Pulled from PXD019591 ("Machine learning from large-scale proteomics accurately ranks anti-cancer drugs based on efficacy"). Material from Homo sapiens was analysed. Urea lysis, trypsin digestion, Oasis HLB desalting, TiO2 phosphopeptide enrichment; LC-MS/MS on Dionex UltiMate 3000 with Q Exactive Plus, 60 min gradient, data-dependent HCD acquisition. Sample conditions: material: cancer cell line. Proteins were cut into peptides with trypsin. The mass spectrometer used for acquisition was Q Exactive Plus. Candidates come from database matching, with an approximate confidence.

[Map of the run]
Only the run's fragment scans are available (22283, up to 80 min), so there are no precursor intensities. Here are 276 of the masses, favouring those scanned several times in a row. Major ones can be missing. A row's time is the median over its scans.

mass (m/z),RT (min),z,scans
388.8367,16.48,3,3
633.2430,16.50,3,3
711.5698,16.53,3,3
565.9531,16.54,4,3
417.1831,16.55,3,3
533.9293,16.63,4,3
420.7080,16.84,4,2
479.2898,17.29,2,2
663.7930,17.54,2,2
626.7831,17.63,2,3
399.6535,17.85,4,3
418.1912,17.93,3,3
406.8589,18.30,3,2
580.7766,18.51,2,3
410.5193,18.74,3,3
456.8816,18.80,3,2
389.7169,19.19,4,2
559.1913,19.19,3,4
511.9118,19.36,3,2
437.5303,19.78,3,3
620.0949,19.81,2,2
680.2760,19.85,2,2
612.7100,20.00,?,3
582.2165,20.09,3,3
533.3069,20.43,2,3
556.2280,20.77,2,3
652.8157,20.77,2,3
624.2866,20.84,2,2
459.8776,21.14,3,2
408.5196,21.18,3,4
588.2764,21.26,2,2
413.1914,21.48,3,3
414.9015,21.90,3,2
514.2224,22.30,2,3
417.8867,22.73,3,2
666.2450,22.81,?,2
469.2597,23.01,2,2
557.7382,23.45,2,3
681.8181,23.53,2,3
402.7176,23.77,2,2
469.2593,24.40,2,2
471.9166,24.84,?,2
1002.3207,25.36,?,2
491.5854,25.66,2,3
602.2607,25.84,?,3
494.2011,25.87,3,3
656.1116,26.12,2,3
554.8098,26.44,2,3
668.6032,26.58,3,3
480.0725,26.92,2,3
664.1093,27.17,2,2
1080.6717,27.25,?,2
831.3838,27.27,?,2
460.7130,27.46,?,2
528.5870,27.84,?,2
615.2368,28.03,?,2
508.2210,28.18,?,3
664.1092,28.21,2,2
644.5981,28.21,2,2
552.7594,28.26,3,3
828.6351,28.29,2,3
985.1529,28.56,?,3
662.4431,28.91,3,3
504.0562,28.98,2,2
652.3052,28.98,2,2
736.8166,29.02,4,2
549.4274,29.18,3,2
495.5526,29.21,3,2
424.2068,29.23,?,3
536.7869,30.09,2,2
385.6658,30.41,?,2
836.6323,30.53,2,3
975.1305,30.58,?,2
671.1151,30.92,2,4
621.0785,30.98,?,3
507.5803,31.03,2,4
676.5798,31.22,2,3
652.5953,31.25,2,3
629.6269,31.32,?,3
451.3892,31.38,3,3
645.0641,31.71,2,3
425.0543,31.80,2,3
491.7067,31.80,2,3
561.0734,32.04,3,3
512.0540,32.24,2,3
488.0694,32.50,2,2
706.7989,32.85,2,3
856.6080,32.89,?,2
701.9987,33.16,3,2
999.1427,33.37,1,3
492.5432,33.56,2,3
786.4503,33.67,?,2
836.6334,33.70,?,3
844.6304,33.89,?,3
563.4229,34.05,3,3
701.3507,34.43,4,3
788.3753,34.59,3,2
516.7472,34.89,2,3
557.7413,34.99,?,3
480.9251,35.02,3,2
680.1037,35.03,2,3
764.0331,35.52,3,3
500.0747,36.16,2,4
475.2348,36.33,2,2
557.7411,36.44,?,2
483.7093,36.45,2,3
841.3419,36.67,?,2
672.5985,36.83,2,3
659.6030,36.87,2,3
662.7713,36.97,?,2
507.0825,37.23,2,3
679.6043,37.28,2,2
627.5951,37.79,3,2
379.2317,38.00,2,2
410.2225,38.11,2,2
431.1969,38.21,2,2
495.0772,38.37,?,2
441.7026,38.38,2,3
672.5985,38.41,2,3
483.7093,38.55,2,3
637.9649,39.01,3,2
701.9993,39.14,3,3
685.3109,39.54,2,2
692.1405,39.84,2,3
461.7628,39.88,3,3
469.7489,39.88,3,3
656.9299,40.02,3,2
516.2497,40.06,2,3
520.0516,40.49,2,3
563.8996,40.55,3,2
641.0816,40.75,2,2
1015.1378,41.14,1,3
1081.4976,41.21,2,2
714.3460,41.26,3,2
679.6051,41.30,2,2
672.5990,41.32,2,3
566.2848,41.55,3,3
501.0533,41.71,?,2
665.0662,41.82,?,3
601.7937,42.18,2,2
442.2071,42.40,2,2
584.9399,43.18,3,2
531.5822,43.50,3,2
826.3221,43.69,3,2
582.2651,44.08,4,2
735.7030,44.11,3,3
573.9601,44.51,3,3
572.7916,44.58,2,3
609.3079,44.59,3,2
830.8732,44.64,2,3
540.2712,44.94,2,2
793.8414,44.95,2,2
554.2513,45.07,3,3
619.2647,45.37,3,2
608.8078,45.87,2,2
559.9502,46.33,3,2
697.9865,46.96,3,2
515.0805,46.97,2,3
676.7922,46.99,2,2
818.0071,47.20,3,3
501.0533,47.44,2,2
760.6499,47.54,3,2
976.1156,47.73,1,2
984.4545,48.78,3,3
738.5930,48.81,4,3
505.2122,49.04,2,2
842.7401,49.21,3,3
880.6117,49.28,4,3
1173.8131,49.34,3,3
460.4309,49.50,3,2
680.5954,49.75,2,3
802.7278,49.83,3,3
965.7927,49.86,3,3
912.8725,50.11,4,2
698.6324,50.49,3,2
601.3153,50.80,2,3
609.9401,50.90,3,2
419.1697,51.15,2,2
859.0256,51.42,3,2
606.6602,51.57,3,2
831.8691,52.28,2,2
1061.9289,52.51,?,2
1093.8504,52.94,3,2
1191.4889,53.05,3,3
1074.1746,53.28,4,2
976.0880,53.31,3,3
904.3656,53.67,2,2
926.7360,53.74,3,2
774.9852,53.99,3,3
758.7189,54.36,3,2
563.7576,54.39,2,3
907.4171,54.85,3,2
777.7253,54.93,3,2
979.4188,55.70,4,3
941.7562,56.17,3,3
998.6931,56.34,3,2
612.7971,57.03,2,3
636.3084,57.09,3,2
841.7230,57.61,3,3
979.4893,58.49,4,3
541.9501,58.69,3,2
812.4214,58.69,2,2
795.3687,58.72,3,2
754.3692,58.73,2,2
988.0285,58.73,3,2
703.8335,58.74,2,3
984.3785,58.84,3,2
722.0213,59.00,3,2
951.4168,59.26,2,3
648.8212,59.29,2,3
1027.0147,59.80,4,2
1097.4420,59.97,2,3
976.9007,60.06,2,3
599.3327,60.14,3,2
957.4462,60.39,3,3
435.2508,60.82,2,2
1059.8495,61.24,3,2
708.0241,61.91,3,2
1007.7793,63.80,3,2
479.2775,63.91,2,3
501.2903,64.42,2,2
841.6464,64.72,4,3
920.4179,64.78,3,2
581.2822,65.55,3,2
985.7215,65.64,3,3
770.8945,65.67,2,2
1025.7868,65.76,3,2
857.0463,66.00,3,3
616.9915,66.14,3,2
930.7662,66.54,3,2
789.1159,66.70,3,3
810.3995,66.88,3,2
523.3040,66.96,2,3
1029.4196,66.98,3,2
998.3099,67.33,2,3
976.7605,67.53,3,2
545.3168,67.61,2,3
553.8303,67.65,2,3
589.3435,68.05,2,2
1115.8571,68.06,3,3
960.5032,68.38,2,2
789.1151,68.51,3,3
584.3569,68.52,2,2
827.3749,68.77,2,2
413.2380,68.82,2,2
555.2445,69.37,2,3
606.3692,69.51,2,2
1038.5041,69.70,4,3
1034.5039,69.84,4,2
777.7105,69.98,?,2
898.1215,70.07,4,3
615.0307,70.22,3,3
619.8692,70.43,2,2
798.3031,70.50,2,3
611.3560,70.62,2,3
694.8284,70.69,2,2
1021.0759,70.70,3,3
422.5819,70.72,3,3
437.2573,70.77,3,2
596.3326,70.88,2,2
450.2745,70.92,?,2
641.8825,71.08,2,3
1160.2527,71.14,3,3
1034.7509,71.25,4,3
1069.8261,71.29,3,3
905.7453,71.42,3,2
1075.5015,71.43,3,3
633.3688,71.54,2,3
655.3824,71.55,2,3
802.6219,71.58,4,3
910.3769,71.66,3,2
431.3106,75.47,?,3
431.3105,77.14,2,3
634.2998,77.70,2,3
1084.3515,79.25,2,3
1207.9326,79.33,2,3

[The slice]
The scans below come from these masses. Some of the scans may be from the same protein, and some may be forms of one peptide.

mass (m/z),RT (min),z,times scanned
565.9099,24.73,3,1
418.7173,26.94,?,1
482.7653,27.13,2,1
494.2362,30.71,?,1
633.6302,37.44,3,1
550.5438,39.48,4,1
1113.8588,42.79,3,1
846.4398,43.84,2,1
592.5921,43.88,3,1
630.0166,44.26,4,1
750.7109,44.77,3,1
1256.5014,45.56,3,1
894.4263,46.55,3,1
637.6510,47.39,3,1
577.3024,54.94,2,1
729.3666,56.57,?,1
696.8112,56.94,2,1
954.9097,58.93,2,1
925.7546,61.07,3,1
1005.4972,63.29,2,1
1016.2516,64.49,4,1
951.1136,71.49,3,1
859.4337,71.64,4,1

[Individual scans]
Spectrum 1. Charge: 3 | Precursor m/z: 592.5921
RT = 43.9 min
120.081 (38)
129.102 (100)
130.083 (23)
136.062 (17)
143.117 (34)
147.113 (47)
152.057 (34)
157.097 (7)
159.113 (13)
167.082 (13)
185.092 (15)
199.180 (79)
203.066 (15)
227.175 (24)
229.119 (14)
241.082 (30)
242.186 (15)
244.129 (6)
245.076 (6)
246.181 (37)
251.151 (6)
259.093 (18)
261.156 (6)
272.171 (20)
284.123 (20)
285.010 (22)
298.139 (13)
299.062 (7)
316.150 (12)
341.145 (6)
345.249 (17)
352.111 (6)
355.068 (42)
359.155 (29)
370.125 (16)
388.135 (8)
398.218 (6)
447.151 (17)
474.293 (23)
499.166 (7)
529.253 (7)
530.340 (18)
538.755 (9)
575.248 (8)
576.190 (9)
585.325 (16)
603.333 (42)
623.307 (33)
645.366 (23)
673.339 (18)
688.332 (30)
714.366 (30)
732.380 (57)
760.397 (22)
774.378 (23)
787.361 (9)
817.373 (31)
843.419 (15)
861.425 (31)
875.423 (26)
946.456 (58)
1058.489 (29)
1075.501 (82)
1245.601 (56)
Annotation: 120.081 imm F; 129.102 y1-H2O; 147.113 y1; 242.186 b2; 246.181 y2; 345.249 y3; 370.125 internal EEE-H2O; 388.135 internal EEE; 474.293 y4; 585.325 y5-H2O; 603.333 y5; 688.332 b6-H3PO4; 714.366 y6-H2O; 732.380 y6; 817.373 b7-H3PO4; 843.419 y7-H2O; 861.425 y7
First choice: LKFS(ph)DDEEEEEVVK
Est. probability: 99%

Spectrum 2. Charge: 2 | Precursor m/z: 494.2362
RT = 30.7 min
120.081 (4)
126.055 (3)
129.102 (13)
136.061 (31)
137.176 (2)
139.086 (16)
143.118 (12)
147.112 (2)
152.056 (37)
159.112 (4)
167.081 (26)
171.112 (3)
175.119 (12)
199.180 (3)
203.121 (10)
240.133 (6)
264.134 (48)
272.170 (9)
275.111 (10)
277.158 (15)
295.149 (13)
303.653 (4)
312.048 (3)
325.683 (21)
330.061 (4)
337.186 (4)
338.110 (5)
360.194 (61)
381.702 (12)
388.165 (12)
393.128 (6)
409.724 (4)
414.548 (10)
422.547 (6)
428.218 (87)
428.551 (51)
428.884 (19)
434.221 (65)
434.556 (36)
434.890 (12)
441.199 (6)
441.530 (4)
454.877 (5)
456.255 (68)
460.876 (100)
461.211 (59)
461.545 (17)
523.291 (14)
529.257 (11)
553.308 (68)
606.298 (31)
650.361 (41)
Annotation: 143.118 a2; 171.112 b2; 175.119 y1; 240.133 b3-H3PO4; 272.170 y2; 277.158 y5++; 325.683 y6++; 337.186 b4-H3PO4; 338.110 b3; 360.194 y7-H3PO4++; 409.724 y8-H3PO4++; 456.255 y4; 553.308 y5; 650.361 y6
First choice: AVS(ph)PPPSPR
Est. probability: 99%

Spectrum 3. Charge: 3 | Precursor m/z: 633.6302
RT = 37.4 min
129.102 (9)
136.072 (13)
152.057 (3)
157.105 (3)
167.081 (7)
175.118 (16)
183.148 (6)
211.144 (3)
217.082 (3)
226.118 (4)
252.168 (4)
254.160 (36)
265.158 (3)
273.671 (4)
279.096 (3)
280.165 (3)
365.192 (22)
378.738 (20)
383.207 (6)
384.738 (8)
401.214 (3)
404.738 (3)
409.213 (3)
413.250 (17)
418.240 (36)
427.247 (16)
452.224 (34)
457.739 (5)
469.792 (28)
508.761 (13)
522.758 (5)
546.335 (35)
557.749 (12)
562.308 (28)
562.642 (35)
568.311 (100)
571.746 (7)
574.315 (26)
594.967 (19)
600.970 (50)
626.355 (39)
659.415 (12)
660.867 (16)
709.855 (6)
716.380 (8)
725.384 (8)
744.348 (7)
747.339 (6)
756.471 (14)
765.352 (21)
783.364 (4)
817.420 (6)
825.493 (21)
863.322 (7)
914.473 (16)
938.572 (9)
Annotation: 175.118 y1; 183.148 internal PI-CO; 211.144 internal PI; 217.082 internal SE; 254.160 b2; 265.158 y5-NH3++; 273.671 y5++; 365.192 b3-H2O; 378.738 y7++; 383.207 b3; 401.214 y4-NH3; 413.250 y8-H3PO4++; 418.240 y4; 452.224 b4-H3PO4; 469.792 y9-H3PO4++; 546.335 y5; 571.746 b10-H3PO4++; 600.970 parent-H3PO4+++; 626.355 y12-H3PO4++; 659.415 y6; 709.855 y13-H3PO4++; 756.471 y7; 765.352 b7-H3PO4; 825.493 y8-H3PO4; 863.322 b7; 938.572 y9-H3PO4
First choice: RPES(ph)PSEIS(ph)PIKGSVR
Est. probability: 99%

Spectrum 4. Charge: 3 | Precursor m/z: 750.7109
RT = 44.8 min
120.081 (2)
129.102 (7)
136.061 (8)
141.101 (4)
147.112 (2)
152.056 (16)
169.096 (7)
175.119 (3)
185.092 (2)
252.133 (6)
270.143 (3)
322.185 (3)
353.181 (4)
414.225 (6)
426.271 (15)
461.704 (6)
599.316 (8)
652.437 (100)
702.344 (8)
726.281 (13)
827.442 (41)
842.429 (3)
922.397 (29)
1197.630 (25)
Annotation: 129.102 y1-H2O; 141.101 internal PA-CO; 147.112 y1; 169.096 internal PA; 252.133 internal PAT-H2O; 270.143 internal PAT; 414.225 y7++; 461.704 b8-H2O++; 599.316 y11++; 726.281 b6; 827.442 y7; 842.429 b8-H3PO4; 922.397 b8-H2O; 1197.630 y11
First choice: RSSS(ph)DLITLPATTPPC(cam)PTKK
Est. probability: 35%
Competing matches: RS(ph)SSDLITLPATTPPC(cam)PTKK (25%); RSS(ph)SDLITLPATTPPC(cam)PTKK (25%)
Positional isomers that this scan does not fully resolve.

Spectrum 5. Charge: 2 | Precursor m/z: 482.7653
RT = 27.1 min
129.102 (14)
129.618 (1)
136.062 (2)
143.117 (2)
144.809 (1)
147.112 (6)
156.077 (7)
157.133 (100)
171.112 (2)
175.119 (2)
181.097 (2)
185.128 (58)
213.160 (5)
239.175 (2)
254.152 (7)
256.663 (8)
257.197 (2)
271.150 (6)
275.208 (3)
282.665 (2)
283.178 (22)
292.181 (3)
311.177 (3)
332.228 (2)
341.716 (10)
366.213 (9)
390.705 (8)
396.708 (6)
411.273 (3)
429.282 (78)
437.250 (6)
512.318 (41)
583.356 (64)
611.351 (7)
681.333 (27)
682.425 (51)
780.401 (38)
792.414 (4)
Annotation: 129.102 y1-H2O; 143.117 internal VA-CO; 147.112 y1; 157.133 a2; 171.112 internal VA; 185.128 b2; 213.160 internal LV; 256.663 y5-H3PO4++; 257.197 y2-H2O; 275.208 y2; 283.178 internal PGK; 292.181 y6-H3PO4++; 332.228 y3; 341.716 y7-H3PO4++; 390.705 y7++; 411.273 y4-H2O; 429.282 y4; 512.318 y5-H3PO4; 583.356 y6-H3PO4; 681.333 y6; 682.425 y7-H3PO4; 780.401 y7
First choice: ALVAT(ph)PGKK
Est. probability: 99%

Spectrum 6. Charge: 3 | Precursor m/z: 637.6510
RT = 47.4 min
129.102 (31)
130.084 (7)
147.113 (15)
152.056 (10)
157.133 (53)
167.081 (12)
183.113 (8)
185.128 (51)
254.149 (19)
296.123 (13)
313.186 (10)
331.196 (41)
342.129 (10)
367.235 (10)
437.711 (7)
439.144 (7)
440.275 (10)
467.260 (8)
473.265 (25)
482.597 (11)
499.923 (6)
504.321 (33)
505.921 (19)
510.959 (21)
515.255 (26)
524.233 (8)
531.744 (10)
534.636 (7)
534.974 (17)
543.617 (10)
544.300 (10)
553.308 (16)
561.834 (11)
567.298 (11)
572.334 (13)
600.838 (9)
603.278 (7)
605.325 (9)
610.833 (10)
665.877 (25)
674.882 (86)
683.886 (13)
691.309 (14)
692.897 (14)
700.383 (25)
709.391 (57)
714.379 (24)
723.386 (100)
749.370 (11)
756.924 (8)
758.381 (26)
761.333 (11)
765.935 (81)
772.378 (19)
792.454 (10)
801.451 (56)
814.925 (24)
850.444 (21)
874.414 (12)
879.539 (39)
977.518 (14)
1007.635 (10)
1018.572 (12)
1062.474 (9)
Annotation: 129.102 y1-H2O; 130.084 y1-NH3; 147.113 y1; 157.133 a2; 185.128 b2; 313.186 y3-H2O; 331.196 y3; 342.129 internal PED; 367.235 b4-H3PO4; 440.275 y8-H3PO4++; 467.260 b9-H3PO4++; 504.321 y9-H3PO4++; 544.300 y9-H2O++; 553.308 y9++; 561.834 y10-H3PO4++; 610.833 y10++; 674.882 y12-H3PO4++; 691.309 b6; 749.370 y6-H2O; 758.381 y13-H3PO4++; 814.925 y14-H3PO4++; 850.444 y15-H3PO4++; 874.414 b15-NH3++; 879.539 y8-H3PO4; 977.518 y8; 1007.635 y9-H3PO4
First choice: LALS(ph)PEDKPIRLS(ph)PSK
Est. probability: 98%

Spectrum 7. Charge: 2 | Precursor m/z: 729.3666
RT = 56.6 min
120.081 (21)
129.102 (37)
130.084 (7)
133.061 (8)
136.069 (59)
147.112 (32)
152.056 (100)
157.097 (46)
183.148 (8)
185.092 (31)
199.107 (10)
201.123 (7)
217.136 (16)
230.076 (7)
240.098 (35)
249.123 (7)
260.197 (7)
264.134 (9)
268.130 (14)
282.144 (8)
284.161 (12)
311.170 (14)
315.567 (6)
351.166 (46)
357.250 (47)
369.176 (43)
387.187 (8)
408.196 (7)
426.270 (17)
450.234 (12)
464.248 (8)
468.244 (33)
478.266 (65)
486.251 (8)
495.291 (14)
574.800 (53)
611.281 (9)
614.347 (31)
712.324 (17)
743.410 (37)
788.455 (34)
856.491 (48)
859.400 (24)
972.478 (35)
Annotation: 120.081 imm F; 129.102 y1-H2O; 130.084 y1-NH3; 147.112 y1; 157.097 a2; 185.092 b2; 260.197 y2; 268.130 b3-H2O; 357.250 y3; 369.176 b4-H2O; 387.187 b4; 426.270 y4-H3PO4; 468.244 b5-H2O; 486.251 b5; 611.281 y5; 614.347 y6-H3PO4; 712.324 y6; 859.400 y7; 972.478 y8
First choice: SPTTVLFTSS(ph)PIK
Est. probability: 95%

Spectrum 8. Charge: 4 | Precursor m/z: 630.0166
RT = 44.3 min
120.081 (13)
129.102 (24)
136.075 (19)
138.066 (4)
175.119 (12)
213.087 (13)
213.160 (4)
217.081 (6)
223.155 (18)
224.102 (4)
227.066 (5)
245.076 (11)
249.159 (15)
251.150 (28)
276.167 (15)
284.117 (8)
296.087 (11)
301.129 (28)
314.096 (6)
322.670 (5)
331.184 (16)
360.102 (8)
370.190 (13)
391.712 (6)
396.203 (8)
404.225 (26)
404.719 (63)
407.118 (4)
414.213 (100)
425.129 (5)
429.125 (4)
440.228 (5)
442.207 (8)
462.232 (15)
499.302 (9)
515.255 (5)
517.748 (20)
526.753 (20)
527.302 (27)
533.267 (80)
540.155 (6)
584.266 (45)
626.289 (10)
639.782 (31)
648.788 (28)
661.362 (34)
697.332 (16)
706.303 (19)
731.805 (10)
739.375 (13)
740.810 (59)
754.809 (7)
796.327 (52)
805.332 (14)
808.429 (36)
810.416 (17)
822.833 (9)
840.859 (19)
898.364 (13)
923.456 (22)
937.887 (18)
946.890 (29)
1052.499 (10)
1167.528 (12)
Annotation: 120.081 imm F; 136.075 imm Y; 175.119 y1; 213.087 internal PD; 217.081 internal DE-CO; 223.155 internal HL-CO; 227.066 internal DE-H2O; 245.076 internal DE; 249.159 a2; 251.150 internal HL; 276.167 y2; 301.129 internal YH; 322.670 y5-NH3++; 331.184 y5++; 360.102 internal DED; 370.190 b6++; 396.203 b3-H2O; 404.225 y3; 404.719 y6++; 414.213 b3; 462.232 y7++; 499.302 a4; 515.255 y4-H2O; 517.748 y8-H2O++; 526.753 y8++; 527.302 b4; 533.267 y4; 584.266 y9++; 639.782 y10-H2O++; 648.788 y10++; 661.362 y5; 706.303 y11++; 739.375 b6; 740.810 y12-H3PO4++; 805.332 y13-H3PO4++; 808.429 y6; 810.416 b7; 840.859 y14-H3PO4++; 898.364 y15-H3PO4++; 923.456 y7; 946.890 y16-H3PO4++; 1052.499 y8; 1167.528 y9
First choice: IYHLPDAES(ph)DEDEDFKEQTR
Est. probability: 99%

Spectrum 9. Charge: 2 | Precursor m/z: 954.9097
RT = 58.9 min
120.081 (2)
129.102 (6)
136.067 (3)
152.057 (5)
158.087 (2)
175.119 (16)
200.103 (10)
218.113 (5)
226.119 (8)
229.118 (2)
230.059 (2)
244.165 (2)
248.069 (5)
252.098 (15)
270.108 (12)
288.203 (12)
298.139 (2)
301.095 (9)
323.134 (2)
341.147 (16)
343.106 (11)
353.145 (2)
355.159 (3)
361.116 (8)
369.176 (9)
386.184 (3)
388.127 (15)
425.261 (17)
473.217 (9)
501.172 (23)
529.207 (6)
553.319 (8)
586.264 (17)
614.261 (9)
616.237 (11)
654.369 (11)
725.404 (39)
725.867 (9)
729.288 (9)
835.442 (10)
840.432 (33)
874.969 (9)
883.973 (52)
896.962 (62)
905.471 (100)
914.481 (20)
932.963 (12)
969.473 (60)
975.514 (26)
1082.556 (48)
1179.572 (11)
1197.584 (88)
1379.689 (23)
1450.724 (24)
Annotation: 175.119 y1; 229.118 internal ID; 230.059 internal SC(cam)-H2O; 248.069 internal SC(cam); 288.203 y2; 343.106 b3-H2O; 361.116 b3; 425.261 y3; 501.172 b5-H3PO4; 553.319 y4; 614.261 b6-H3PO4; 654.369 y5; 725.404 y6; 725.867 y13-H3PO4++; 729.288 b7-H3PO4; 840.432 y7; 969.473 y8; 1082.556 y9; 1179.572 y10-H2O; 1197.584 y10; 1379.689 y12-H3PO4; 1450.724 y13-H3PO4
First choice: (ac)-ASC(cam)AS(ph)IDIEDATQHLR
Est. probability: 99%

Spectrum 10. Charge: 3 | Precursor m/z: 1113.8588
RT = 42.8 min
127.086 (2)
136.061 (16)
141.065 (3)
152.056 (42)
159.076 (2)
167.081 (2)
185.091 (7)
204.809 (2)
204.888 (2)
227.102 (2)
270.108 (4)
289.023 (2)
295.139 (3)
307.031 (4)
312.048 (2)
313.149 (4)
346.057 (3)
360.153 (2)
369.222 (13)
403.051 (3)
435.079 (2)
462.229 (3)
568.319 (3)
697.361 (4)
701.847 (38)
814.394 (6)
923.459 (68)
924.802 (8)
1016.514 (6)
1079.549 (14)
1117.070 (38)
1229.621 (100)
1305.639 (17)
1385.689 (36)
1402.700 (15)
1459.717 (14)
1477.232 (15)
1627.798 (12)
Annotation: 141.065 b2-H2O; 159.076 b2; 167.081 internal PS-H2O; 185.091 internal PS; 227.102 internal EP; 270.108 b3-H2O; 295.139 internal QPS-H2O; 313.149 internal QPS; 369.222 y3; 462.229 y8++; 568.319 y5; 697.361 y6; 701.847 y13++; 814.394 y16++; 923.459 y8; 1079.549 y10; 1117.070 y22-H3PO4++; 1229.621 y24-H3PO4++; 1305.639 y12; 1385.689 y13-NH3; 1402.700 y13; 1459.717 y14; 1627.798 y16
First choice: GTEPSPGGTPQPSRPVS(ph)PAGPPEGVPEEAQPPR
Est. probability: 70%
Competing matches: GTEPSPGGTPQPS(ph)RPVSPAGPPEGVPEEAQPPR (20%)
Positional isomers that this scan does not fully resolve.

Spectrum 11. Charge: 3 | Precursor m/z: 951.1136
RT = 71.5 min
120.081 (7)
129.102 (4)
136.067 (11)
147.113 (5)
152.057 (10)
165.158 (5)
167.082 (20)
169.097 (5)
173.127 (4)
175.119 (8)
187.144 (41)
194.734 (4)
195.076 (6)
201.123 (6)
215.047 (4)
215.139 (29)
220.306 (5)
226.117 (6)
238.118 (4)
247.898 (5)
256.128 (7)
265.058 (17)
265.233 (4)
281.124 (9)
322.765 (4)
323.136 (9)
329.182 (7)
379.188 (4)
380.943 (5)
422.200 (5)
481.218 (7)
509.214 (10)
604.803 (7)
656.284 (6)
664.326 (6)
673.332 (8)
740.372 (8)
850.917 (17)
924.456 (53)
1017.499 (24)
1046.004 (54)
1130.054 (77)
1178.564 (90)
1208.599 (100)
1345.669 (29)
Annotation: 120.081 imm F; 169.097 internal PA; 175.119 y1; 187.144 a2; 215.139 b2; 226.117 internal PAG; 265.058 internal PS(ph); 329.182 b3; 604.803 y10++; 664.326 y11-H2O++; 673.332 y11++; 740.372 y6; 850.917 y14++; 924.456 y15++; 1017.499 y16++; 1046.004 y17++; 1130.054 y19++; 1208.599 y10; 1345.669 y11
First choice: TLNPS(ph)PAGWFVQQHPELELMSSFR
Est. probability: 99%

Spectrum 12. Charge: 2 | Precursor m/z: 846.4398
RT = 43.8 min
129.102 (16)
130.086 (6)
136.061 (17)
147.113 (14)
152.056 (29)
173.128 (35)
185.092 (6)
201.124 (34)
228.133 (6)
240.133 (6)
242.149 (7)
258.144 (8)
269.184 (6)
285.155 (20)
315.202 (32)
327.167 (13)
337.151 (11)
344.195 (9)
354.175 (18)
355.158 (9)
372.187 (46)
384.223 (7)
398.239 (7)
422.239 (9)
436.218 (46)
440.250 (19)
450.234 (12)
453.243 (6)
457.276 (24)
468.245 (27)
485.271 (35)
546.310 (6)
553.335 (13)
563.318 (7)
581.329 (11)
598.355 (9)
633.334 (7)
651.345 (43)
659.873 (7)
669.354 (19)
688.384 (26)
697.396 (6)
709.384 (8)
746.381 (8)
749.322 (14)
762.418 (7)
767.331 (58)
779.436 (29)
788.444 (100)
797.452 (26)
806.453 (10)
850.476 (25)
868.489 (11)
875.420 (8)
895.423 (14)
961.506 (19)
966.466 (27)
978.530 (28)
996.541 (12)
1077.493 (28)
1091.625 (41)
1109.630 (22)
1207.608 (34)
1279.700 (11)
Annotation: 129.102 y1-H2O; 130.086 y1-NH3; 147.113 y1; 173.128 a2; 201.124 b2; 228.133 internal NI; 240.133 b3-H2O; 242.149 internal LQ; 258.144 b3; 285.155 internal LGN; 315.202 y3; 344.195 a4; 354.175 b4-H2O; 355.158 b4-NH3; 372.187 b4; 384.223 y4-H3PO4; 398.239 internal LGNI; 457.276 a5; 468.245 b5-NH3; 485.271 b5; 581.329 b6-NH3; 598.355 b6; 669.354 y7-H3PO4; 697.396 y14-H3PO4++; 709.384 b7-NH3; 746.381 y14++; 749.322 y7-H2O; 767.331 y7; 779.436 b8-H2O; 797.452 b8; 868.489 y9-H3PO4; 895.423 y8; 966.466 y9; 996.541 y10-H3PO4; 1077.493 y10-NH3; 1109.630 y11-H3PO4; 1207.608 y11; 1279.700 b13-H3PO4
First choice: SLGNILQAKPTSS(ph)PAK
Est. probability: 80%
Competing matches: SLGNILQAKPTS(ph)SPAK (15%)
Positional isomers that this scan does not fully resolve.

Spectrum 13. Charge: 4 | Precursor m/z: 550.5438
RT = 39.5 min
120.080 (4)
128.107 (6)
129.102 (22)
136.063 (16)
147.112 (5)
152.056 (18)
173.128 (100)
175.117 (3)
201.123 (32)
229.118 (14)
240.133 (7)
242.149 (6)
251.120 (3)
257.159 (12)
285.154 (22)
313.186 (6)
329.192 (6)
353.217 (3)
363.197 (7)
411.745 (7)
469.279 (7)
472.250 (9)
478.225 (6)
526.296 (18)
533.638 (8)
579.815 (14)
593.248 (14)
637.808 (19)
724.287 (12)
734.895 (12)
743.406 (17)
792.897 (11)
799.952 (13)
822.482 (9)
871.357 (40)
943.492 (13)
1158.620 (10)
Annotation: 129.102 y1-H2O; 147.112 y1; 173.128 a2; 201.123 b2; 240.133 b3-H2O; 242.149 internal LQ; 257.159 y2-H2O; 285.154 internal LGN; 313.186 internal LQA; 411.745 y8++; 469.279 y4; 526.296 y5; 637.808 y12++; 792.897 y15-NH3++; 822.482 y8
First choice: SLGNILQAKPTSS(ph)PAKGPPQK
Est. probability: 60%
Competing matches: SLGNILQAKPTS(ph)SPAKGPPQK (20%); SLGNILQAKPT(ph)SSPAKGPPQK (10%)
Positional isomers that this scan does not fully resolve.

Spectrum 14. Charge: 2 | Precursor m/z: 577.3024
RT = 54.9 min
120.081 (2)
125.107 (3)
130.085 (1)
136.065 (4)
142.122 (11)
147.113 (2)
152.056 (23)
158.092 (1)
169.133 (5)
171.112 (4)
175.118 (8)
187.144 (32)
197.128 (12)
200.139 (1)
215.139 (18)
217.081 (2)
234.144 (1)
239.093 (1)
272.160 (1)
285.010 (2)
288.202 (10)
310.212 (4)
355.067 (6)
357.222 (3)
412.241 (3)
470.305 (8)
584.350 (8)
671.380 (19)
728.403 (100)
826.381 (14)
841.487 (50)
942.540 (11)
Annotation: 158.092 y1-NH3; 171.112 internal IG; 175.118 y1; 187.144 a2; 197.128 b2-H2O; 215.139 b2; 272.160 internal TIG; 288.202 y2; 310.212 b3-H2O; 357.222 y3-H3PO4; 470.305 y4-H3PO4; 584.350 y5-H3PO4; 671.380 y6-H3PO4; 728.403 y7-H3PO4; 826.381 y7; 841.487 y8-H3PO4; 942.540 y9-H3PO4
First choice: LTIGSNLS(ph)IR
Est. probability: 98%

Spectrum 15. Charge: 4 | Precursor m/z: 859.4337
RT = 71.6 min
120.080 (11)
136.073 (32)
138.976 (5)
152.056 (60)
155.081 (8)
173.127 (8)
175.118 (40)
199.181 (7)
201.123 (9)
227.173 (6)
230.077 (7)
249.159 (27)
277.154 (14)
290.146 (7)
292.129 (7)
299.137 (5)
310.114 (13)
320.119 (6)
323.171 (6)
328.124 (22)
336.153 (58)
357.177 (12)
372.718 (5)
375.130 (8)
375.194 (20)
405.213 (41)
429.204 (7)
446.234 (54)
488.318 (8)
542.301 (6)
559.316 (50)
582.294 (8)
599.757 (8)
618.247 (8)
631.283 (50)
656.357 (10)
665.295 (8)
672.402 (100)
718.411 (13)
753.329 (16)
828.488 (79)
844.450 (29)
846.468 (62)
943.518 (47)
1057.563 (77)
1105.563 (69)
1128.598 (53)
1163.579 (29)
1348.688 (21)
Annotation: 136.073 imm Y; 175.118 y1; 199.181 internal IL-CO; 227.173 internal IL; 230.077 internal ND; 249.159 a2; 277.154 b2; 292.129 internal YQ; 357.177 internal QVE; 375.194 y3; 405.213 b3; 429.204 y4-NH3; 446.234 y4; 559.316 y5; 672.402 y6; 828.488 y8; 943.518 y9; 1057.563 y10; 1128.598 y11
First choice: LYQVEYAM(ox)EAIGHAGTC(cam)LGILANDGVLLAAER
Est. probability: 90%

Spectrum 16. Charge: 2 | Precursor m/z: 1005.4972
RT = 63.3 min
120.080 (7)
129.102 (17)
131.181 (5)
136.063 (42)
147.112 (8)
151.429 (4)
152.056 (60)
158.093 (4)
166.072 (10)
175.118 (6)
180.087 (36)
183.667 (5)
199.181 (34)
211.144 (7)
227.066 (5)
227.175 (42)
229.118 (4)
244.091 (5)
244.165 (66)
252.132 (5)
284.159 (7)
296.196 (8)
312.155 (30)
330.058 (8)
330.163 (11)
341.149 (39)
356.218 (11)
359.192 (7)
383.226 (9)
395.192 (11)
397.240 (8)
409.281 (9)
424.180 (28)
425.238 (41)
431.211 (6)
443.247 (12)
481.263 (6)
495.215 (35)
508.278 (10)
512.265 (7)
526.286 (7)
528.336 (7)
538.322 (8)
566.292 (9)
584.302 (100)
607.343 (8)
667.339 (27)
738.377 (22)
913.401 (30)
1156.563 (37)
Annotation: 129.102 y1-H2O; 147.112 y1; 199.181 a2; 227.175 b2; 244.091 internal QD; 244.165 y2; 312.155 internal LES-H2O; 330.163 internal LES; 356.218 b3; 359.192 y3; 425.238 b4-H2O; 431.211 internal ESIT; 443.247 b4; 538.322 b5-H2O; 566.292 y5-H2O; 584.302 y5; 667.339 y6-H3PO4; 738.377 y7-H3PO4; 1156.563 y11-H3PO4
First choice: ILESITVSSLMAT(ph)PQDPK
Est. probability: 98%

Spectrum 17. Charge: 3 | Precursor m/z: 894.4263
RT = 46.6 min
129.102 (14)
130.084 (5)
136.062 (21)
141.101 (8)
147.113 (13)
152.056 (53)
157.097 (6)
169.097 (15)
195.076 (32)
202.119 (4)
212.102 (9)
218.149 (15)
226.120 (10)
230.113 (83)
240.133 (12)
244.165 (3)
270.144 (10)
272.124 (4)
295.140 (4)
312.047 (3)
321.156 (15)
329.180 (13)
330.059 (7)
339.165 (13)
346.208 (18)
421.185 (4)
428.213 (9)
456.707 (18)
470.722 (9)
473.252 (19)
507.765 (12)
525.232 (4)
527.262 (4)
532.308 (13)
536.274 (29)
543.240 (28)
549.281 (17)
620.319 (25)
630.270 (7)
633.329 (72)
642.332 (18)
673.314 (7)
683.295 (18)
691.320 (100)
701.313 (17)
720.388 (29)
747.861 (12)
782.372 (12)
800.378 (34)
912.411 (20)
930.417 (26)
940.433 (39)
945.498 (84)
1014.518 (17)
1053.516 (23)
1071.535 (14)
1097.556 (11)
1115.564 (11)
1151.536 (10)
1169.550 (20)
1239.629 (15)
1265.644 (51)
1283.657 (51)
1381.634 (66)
Annotation: 129.102 y1-H2O; 130.084 y1-NH3; 141.101 internal PA-CO; 147.113 y1; 157.097 internal GV; 169.097 internal PA; 202.119 a2; 212.102 b2-H2O; 218.149 y2; 226.120 internal QP; 230.113 b2; 270.144 internal PAT; 272.124 internal PSS; 329.180 y3-NH3; 346.208 y3; 428.213 internal PSSGV; 473.252 y9++; 507.765 y10-H3PO4++; 532.308 y5; 543.240 internal PSSGVD; 642.332 y13-H3PO4++; 691.320 y13++; 720.388 y7; 747.861 y14++; 912.411 b10-H2O; 930.417 b10; 945.498 y9; 1014.518 y10-H3PO4; 1053.516 y21-H2O++; 1115.564 y11-H3PO4; 1169.550 b13-H2O; 1283.657 y13-H3PO4; 1381.634 y13
First choice: TQPSSGVDSAVGTLPATS(ph)PQSTSVQAK
Est. probability: 90%

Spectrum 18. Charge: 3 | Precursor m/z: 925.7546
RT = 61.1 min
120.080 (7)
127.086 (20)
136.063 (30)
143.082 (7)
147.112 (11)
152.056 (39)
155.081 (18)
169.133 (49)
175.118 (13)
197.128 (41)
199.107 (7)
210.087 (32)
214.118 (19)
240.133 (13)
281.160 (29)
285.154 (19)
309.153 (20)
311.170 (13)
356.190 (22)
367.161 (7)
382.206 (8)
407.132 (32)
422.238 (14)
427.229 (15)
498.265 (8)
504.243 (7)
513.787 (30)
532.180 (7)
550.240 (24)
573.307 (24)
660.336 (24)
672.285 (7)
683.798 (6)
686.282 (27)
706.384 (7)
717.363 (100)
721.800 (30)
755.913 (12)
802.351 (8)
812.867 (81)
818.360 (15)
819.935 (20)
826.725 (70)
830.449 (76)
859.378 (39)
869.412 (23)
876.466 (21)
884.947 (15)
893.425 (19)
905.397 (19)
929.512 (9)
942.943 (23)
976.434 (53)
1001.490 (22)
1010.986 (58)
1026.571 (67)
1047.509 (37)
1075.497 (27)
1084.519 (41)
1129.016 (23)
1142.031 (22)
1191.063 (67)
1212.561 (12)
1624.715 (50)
Annotation: 143.082 b2; 147.112 y1; 214.118 b3; 285.154 b4; 356.190 b5; 427.229 b6; 498.265 b7; 683.798 y12-H2O++; 706.384 y6; 1001.490 y9-H2O
First choice: AAAAAAAATMALAAPS(ph)S(ph)PTPESPTM(ox)LTK
Est. probability: 20%
Competing matches: AAAAAAAATM(ox)ALAAPSS(ph)PTPES(ph)PTMLTK (15%); AAAAAAAATM(ox)ALAAPSSPT(ph)PES(ph)PTMLTK (10%); AAAAAAAATM(ox)ALAAPSSPTPES(ph)PT(ph)MLTK (10%); another sequence or form (45%)
Positional isomers that this scan does not fully resolve.

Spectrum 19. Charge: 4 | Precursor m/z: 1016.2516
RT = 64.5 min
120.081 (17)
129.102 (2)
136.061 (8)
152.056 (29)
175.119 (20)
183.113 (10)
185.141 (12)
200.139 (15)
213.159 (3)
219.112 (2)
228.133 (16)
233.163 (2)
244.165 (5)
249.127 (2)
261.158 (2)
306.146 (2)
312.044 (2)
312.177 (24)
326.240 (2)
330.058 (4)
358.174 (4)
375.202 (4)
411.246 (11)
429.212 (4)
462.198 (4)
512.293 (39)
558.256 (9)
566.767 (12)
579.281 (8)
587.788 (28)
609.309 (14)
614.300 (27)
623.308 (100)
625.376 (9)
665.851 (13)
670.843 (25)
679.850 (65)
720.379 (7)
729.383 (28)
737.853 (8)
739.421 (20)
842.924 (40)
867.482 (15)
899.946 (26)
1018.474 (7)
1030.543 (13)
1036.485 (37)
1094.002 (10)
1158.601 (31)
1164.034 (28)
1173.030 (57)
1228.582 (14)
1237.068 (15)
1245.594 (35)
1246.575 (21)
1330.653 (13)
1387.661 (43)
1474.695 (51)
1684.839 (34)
Annotation: 120.081 imm F; 175.119 y1; 200.139 a2; 213.159 internal LV; 219.112 internal FA; 228.133 b2; 233.163 internal LF-CO; 261.158 internal LF; 306.146 internal FGT; 312.177 y2; 358.174 b3-NH3; 375.202 b3; 411.246 y3; 429.212 b4-NH3; 462.198 internal FAEN; 512.293 y4; 558.256 b5-NH3; 579.281 b10-NH3++; 587.788 b10++; 614.300 b11-H2O++; 623.308 b11++; 625.376 y5; 670.843 b12-H2O++; 679.850 b12++; 720.379 b13-H2O++; 729.383 b13++; 737.853 y13++; 739.421 y6; 842.924 y15++; 867.482 y7; 899.946 y16++; 1030.543 y8; 1036.485 y19++; 1094.002 y20++; 1158.601 y9; 1164.034 y22-H2O++; 1173.030 y22++; 1228.582 b11-NH3; 1245.594 b11; 1246.575 y23++; 1330.653 y11; 1387.661 y12; 1474.695 y13; 1684.839 y15
First choice: QVFAENKDEIALVLFGTDGTDNPLSGGDQYQNITVHR
Est. probability: 99%

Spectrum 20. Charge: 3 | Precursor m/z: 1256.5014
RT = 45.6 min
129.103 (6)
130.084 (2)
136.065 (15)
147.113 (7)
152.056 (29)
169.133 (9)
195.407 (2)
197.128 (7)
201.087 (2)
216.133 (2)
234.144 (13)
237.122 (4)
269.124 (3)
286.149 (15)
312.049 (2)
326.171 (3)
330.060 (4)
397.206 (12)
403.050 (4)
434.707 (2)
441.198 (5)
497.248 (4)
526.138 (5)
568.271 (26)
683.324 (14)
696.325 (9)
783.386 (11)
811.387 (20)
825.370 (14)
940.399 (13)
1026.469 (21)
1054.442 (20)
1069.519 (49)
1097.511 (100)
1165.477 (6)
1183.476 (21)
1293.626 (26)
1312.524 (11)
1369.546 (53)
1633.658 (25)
Annotation: 129.103 y1-H2O; 130.084 y1-NH3; 147.113 y1; 169.133 internal PV-CO; 197.128 internal PV; 201.087 internal AE; 216.133 y2-H2O; 234.144 y2; 269.124 b2-NH3; 286.149 b2; 326.171 internal PVE; 397.206 y3; 434.707 b9++; 441.198 internal PVED; 497.248 b5; 568.271 y5; 683.324 b6; 696.325 y6; 783.386 a8; 811.387 b8; 825.370 y7; 940.399 y8; 1026.469 b11; 1054.442 y9; 1069.519 a12; 1097.511 b12; 1165.477 y10-H2O; 1183.476 y10; 1293.626 b14; 1312.524 y11; 1369.546 y12; 1633.658 y14
First choice: REPGGWGAGASAPVEDDS(ph)DAETYGEENDEQGNYSK
Est. probability: 95%

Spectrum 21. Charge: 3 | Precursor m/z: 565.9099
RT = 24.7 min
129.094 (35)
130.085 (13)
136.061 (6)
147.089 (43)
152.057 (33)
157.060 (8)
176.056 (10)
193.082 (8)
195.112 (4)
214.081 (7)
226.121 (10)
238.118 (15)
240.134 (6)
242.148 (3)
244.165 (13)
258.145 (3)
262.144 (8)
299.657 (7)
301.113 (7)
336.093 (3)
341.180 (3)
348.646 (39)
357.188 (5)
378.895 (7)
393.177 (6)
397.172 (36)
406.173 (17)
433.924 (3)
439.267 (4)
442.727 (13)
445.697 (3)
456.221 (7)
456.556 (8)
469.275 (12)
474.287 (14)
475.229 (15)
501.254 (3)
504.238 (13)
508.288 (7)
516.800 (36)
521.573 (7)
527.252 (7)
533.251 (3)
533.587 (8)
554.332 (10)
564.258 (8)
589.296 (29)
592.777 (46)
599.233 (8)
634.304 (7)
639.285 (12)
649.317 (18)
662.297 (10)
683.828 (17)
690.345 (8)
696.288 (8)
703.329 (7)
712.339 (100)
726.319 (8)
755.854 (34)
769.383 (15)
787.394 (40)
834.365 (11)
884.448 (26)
Annotation: 130.085 y1-NH3; 157.060 b2-H2O; 214.081 b3-H2O; 262.144 y2; 301.113 b4-H3PO4; 393.177 y3; 533.251 parent-H3PO4+++; 564.258 y9++; 592.777 y10++; 649.317 y11++; 683.828 y12-H3PO4++; 712.339 y13-H3PO4++; 726.319 b14-H3PO4++; 755.854 y14-H3PO4++; 834.365 y7
First choice: SSGS(ph)LGHRPSQEMDK
Est. probability: 98%

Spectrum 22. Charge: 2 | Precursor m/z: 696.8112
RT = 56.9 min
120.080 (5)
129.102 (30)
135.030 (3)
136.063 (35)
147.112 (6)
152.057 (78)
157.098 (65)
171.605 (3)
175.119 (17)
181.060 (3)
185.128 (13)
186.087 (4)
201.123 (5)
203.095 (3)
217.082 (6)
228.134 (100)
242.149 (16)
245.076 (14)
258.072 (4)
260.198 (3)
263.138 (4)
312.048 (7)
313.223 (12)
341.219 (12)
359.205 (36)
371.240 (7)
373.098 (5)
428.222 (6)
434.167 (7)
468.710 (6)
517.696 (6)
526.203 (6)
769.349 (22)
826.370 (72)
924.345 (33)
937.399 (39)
Annotation: none
First choice: unknown

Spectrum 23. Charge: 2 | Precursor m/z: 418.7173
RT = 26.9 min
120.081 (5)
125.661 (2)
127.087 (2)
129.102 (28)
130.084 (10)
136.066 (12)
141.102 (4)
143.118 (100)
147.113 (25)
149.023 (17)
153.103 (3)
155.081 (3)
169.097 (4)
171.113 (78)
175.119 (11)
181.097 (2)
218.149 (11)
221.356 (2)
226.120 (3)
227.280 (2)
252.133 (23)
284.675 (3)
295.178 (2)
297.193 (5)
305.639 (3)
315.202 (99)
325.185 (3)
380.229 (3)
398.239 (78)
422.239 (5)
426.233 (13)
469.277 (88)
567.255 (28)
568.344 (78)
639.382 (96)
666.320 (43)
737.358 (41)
Annotation: 129.102 y1-H2O; 130.084 y1-NH3; 141.102 internal PA-CO; 143.118 a2; 147.113 y1; 153.103 b2-H2O; 169.097 internal PA; 171.113 b2; 218.149 y2; 284.675 y6-H3PO4++; 297.193 y3-H2O; 315.202 y3; 398.239 y4-H3PO4; 469.277 y5-H3PO4; 567.255 y5; 568.344 y6-H3PO4; 639.382 y7-H3PO4; 666.320 y6; 737.358 y7
First choice: VAVAT(ph)PAK
Est. probability: 99%

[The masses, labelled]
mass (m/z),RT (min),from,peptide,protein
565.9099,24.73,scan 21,SSGS(ph)LGHRPSQEMDK,CEP170
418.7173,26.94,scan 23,VAVAT(ph)PAK,NCL
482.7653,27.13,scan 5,ALVAT(ph)PGKK,NCL
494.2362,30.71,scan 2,AVS(ph)PPPSPR,TNRC18
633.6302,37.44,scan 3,RPES(ph)PSEIS(ph)PIKGSVR,WAPL
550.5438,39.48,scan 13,SLGNILQAKPTSS(ph)PAKGPPQK (site uncertain),TCOF1
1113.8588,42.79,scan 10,GTEPSPGGTPQPSRPVS(ph)PAGPPEGVPEEAQPPR (site uncertain),BCL7C
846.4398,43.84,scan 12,SLGNILQAKPTSS(ph)PAK (site uncertain),TCOF1
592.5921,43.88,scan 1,LKFS(ph)DDEEEEEVVK,PRRC2B
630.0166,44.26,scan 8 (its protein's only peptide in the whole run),IYHLPDAES(ph)DEDEDFKEQTR,SEPTIN2 (rests on one peptide)
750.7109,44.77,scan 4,RSSS(ph)DLITLPATTPPC(cam)PTKK (site uncertain),SH3PXD2A
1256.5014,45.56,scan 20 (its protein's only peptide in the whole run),REPGGWGAGASAPVEDDS(ph)DAETYGEENDEQGNYSK,AVEN (rests on one peptide)
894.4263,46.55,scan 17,TQPSSGVDSAVGTLPATS(ph)PQSTSVQAK,TCOF1
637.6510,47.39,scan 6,LALS(ph)PEDKPIRLS(ph)PSK,TNRC18
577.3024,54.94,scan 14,LTIGSNLS(ph)IR,XRCC5
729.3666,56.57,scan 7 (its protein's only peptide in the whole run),SPTTVLFTSS(ph)PIK,RFX7 (rests on one peptide)
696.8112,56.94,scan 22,unlabelled,-
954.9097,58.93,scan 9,(ac)-ASC(cam)AS(ph)IDIEDATQHLR,EDC4
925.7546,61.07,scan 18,AAAAAAAATMALAAPS(ph)S(ph)PTPESPTM(ox)LTK (only a guess),"INCENP, if the peptide is right"
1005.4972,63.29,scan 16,ILESITVSSLMAT(ph)PQDPK,INCENP
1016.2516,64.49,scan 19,QVFAENKDEIALVLFGTDGTDNPLSGGDQYQNITVHR,XRCC5
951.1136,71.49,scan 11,TLNPS(ph)PAGWFVQQHPELELMSSFR,STK11IP
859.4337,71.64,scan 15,LYQVEYAM(ox)EAIGHAGTC(cam)LGILANDGVLLAAER,PSMA4

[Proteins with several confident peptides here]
- Scans 2 and 6: 2 peptides of Trinucleotide repeat-containing gene 18 protein (TNRC18, O15417). These scans cover residues 989-997 and 1124-1139 of its 2968 residues.
- Scans 5 and 23: 2 peptides of Nucleolin (NCL, P19338). These scans cover residues 72-79 and 117-125 of its 710 residues.
- Scans 12, 13 and 17: 3 peptides of Treacle protein (TCOF1, Q13428). These scans cover residues 571-591 and 1094-1120 of its 1488 residues.
- Scans 14 and 19: 2 peptides of X-ray repair cross-complementing protein 5 (XRCC5, P13010). These scans cover residues 45-81 and 251-260 of its 732 residues.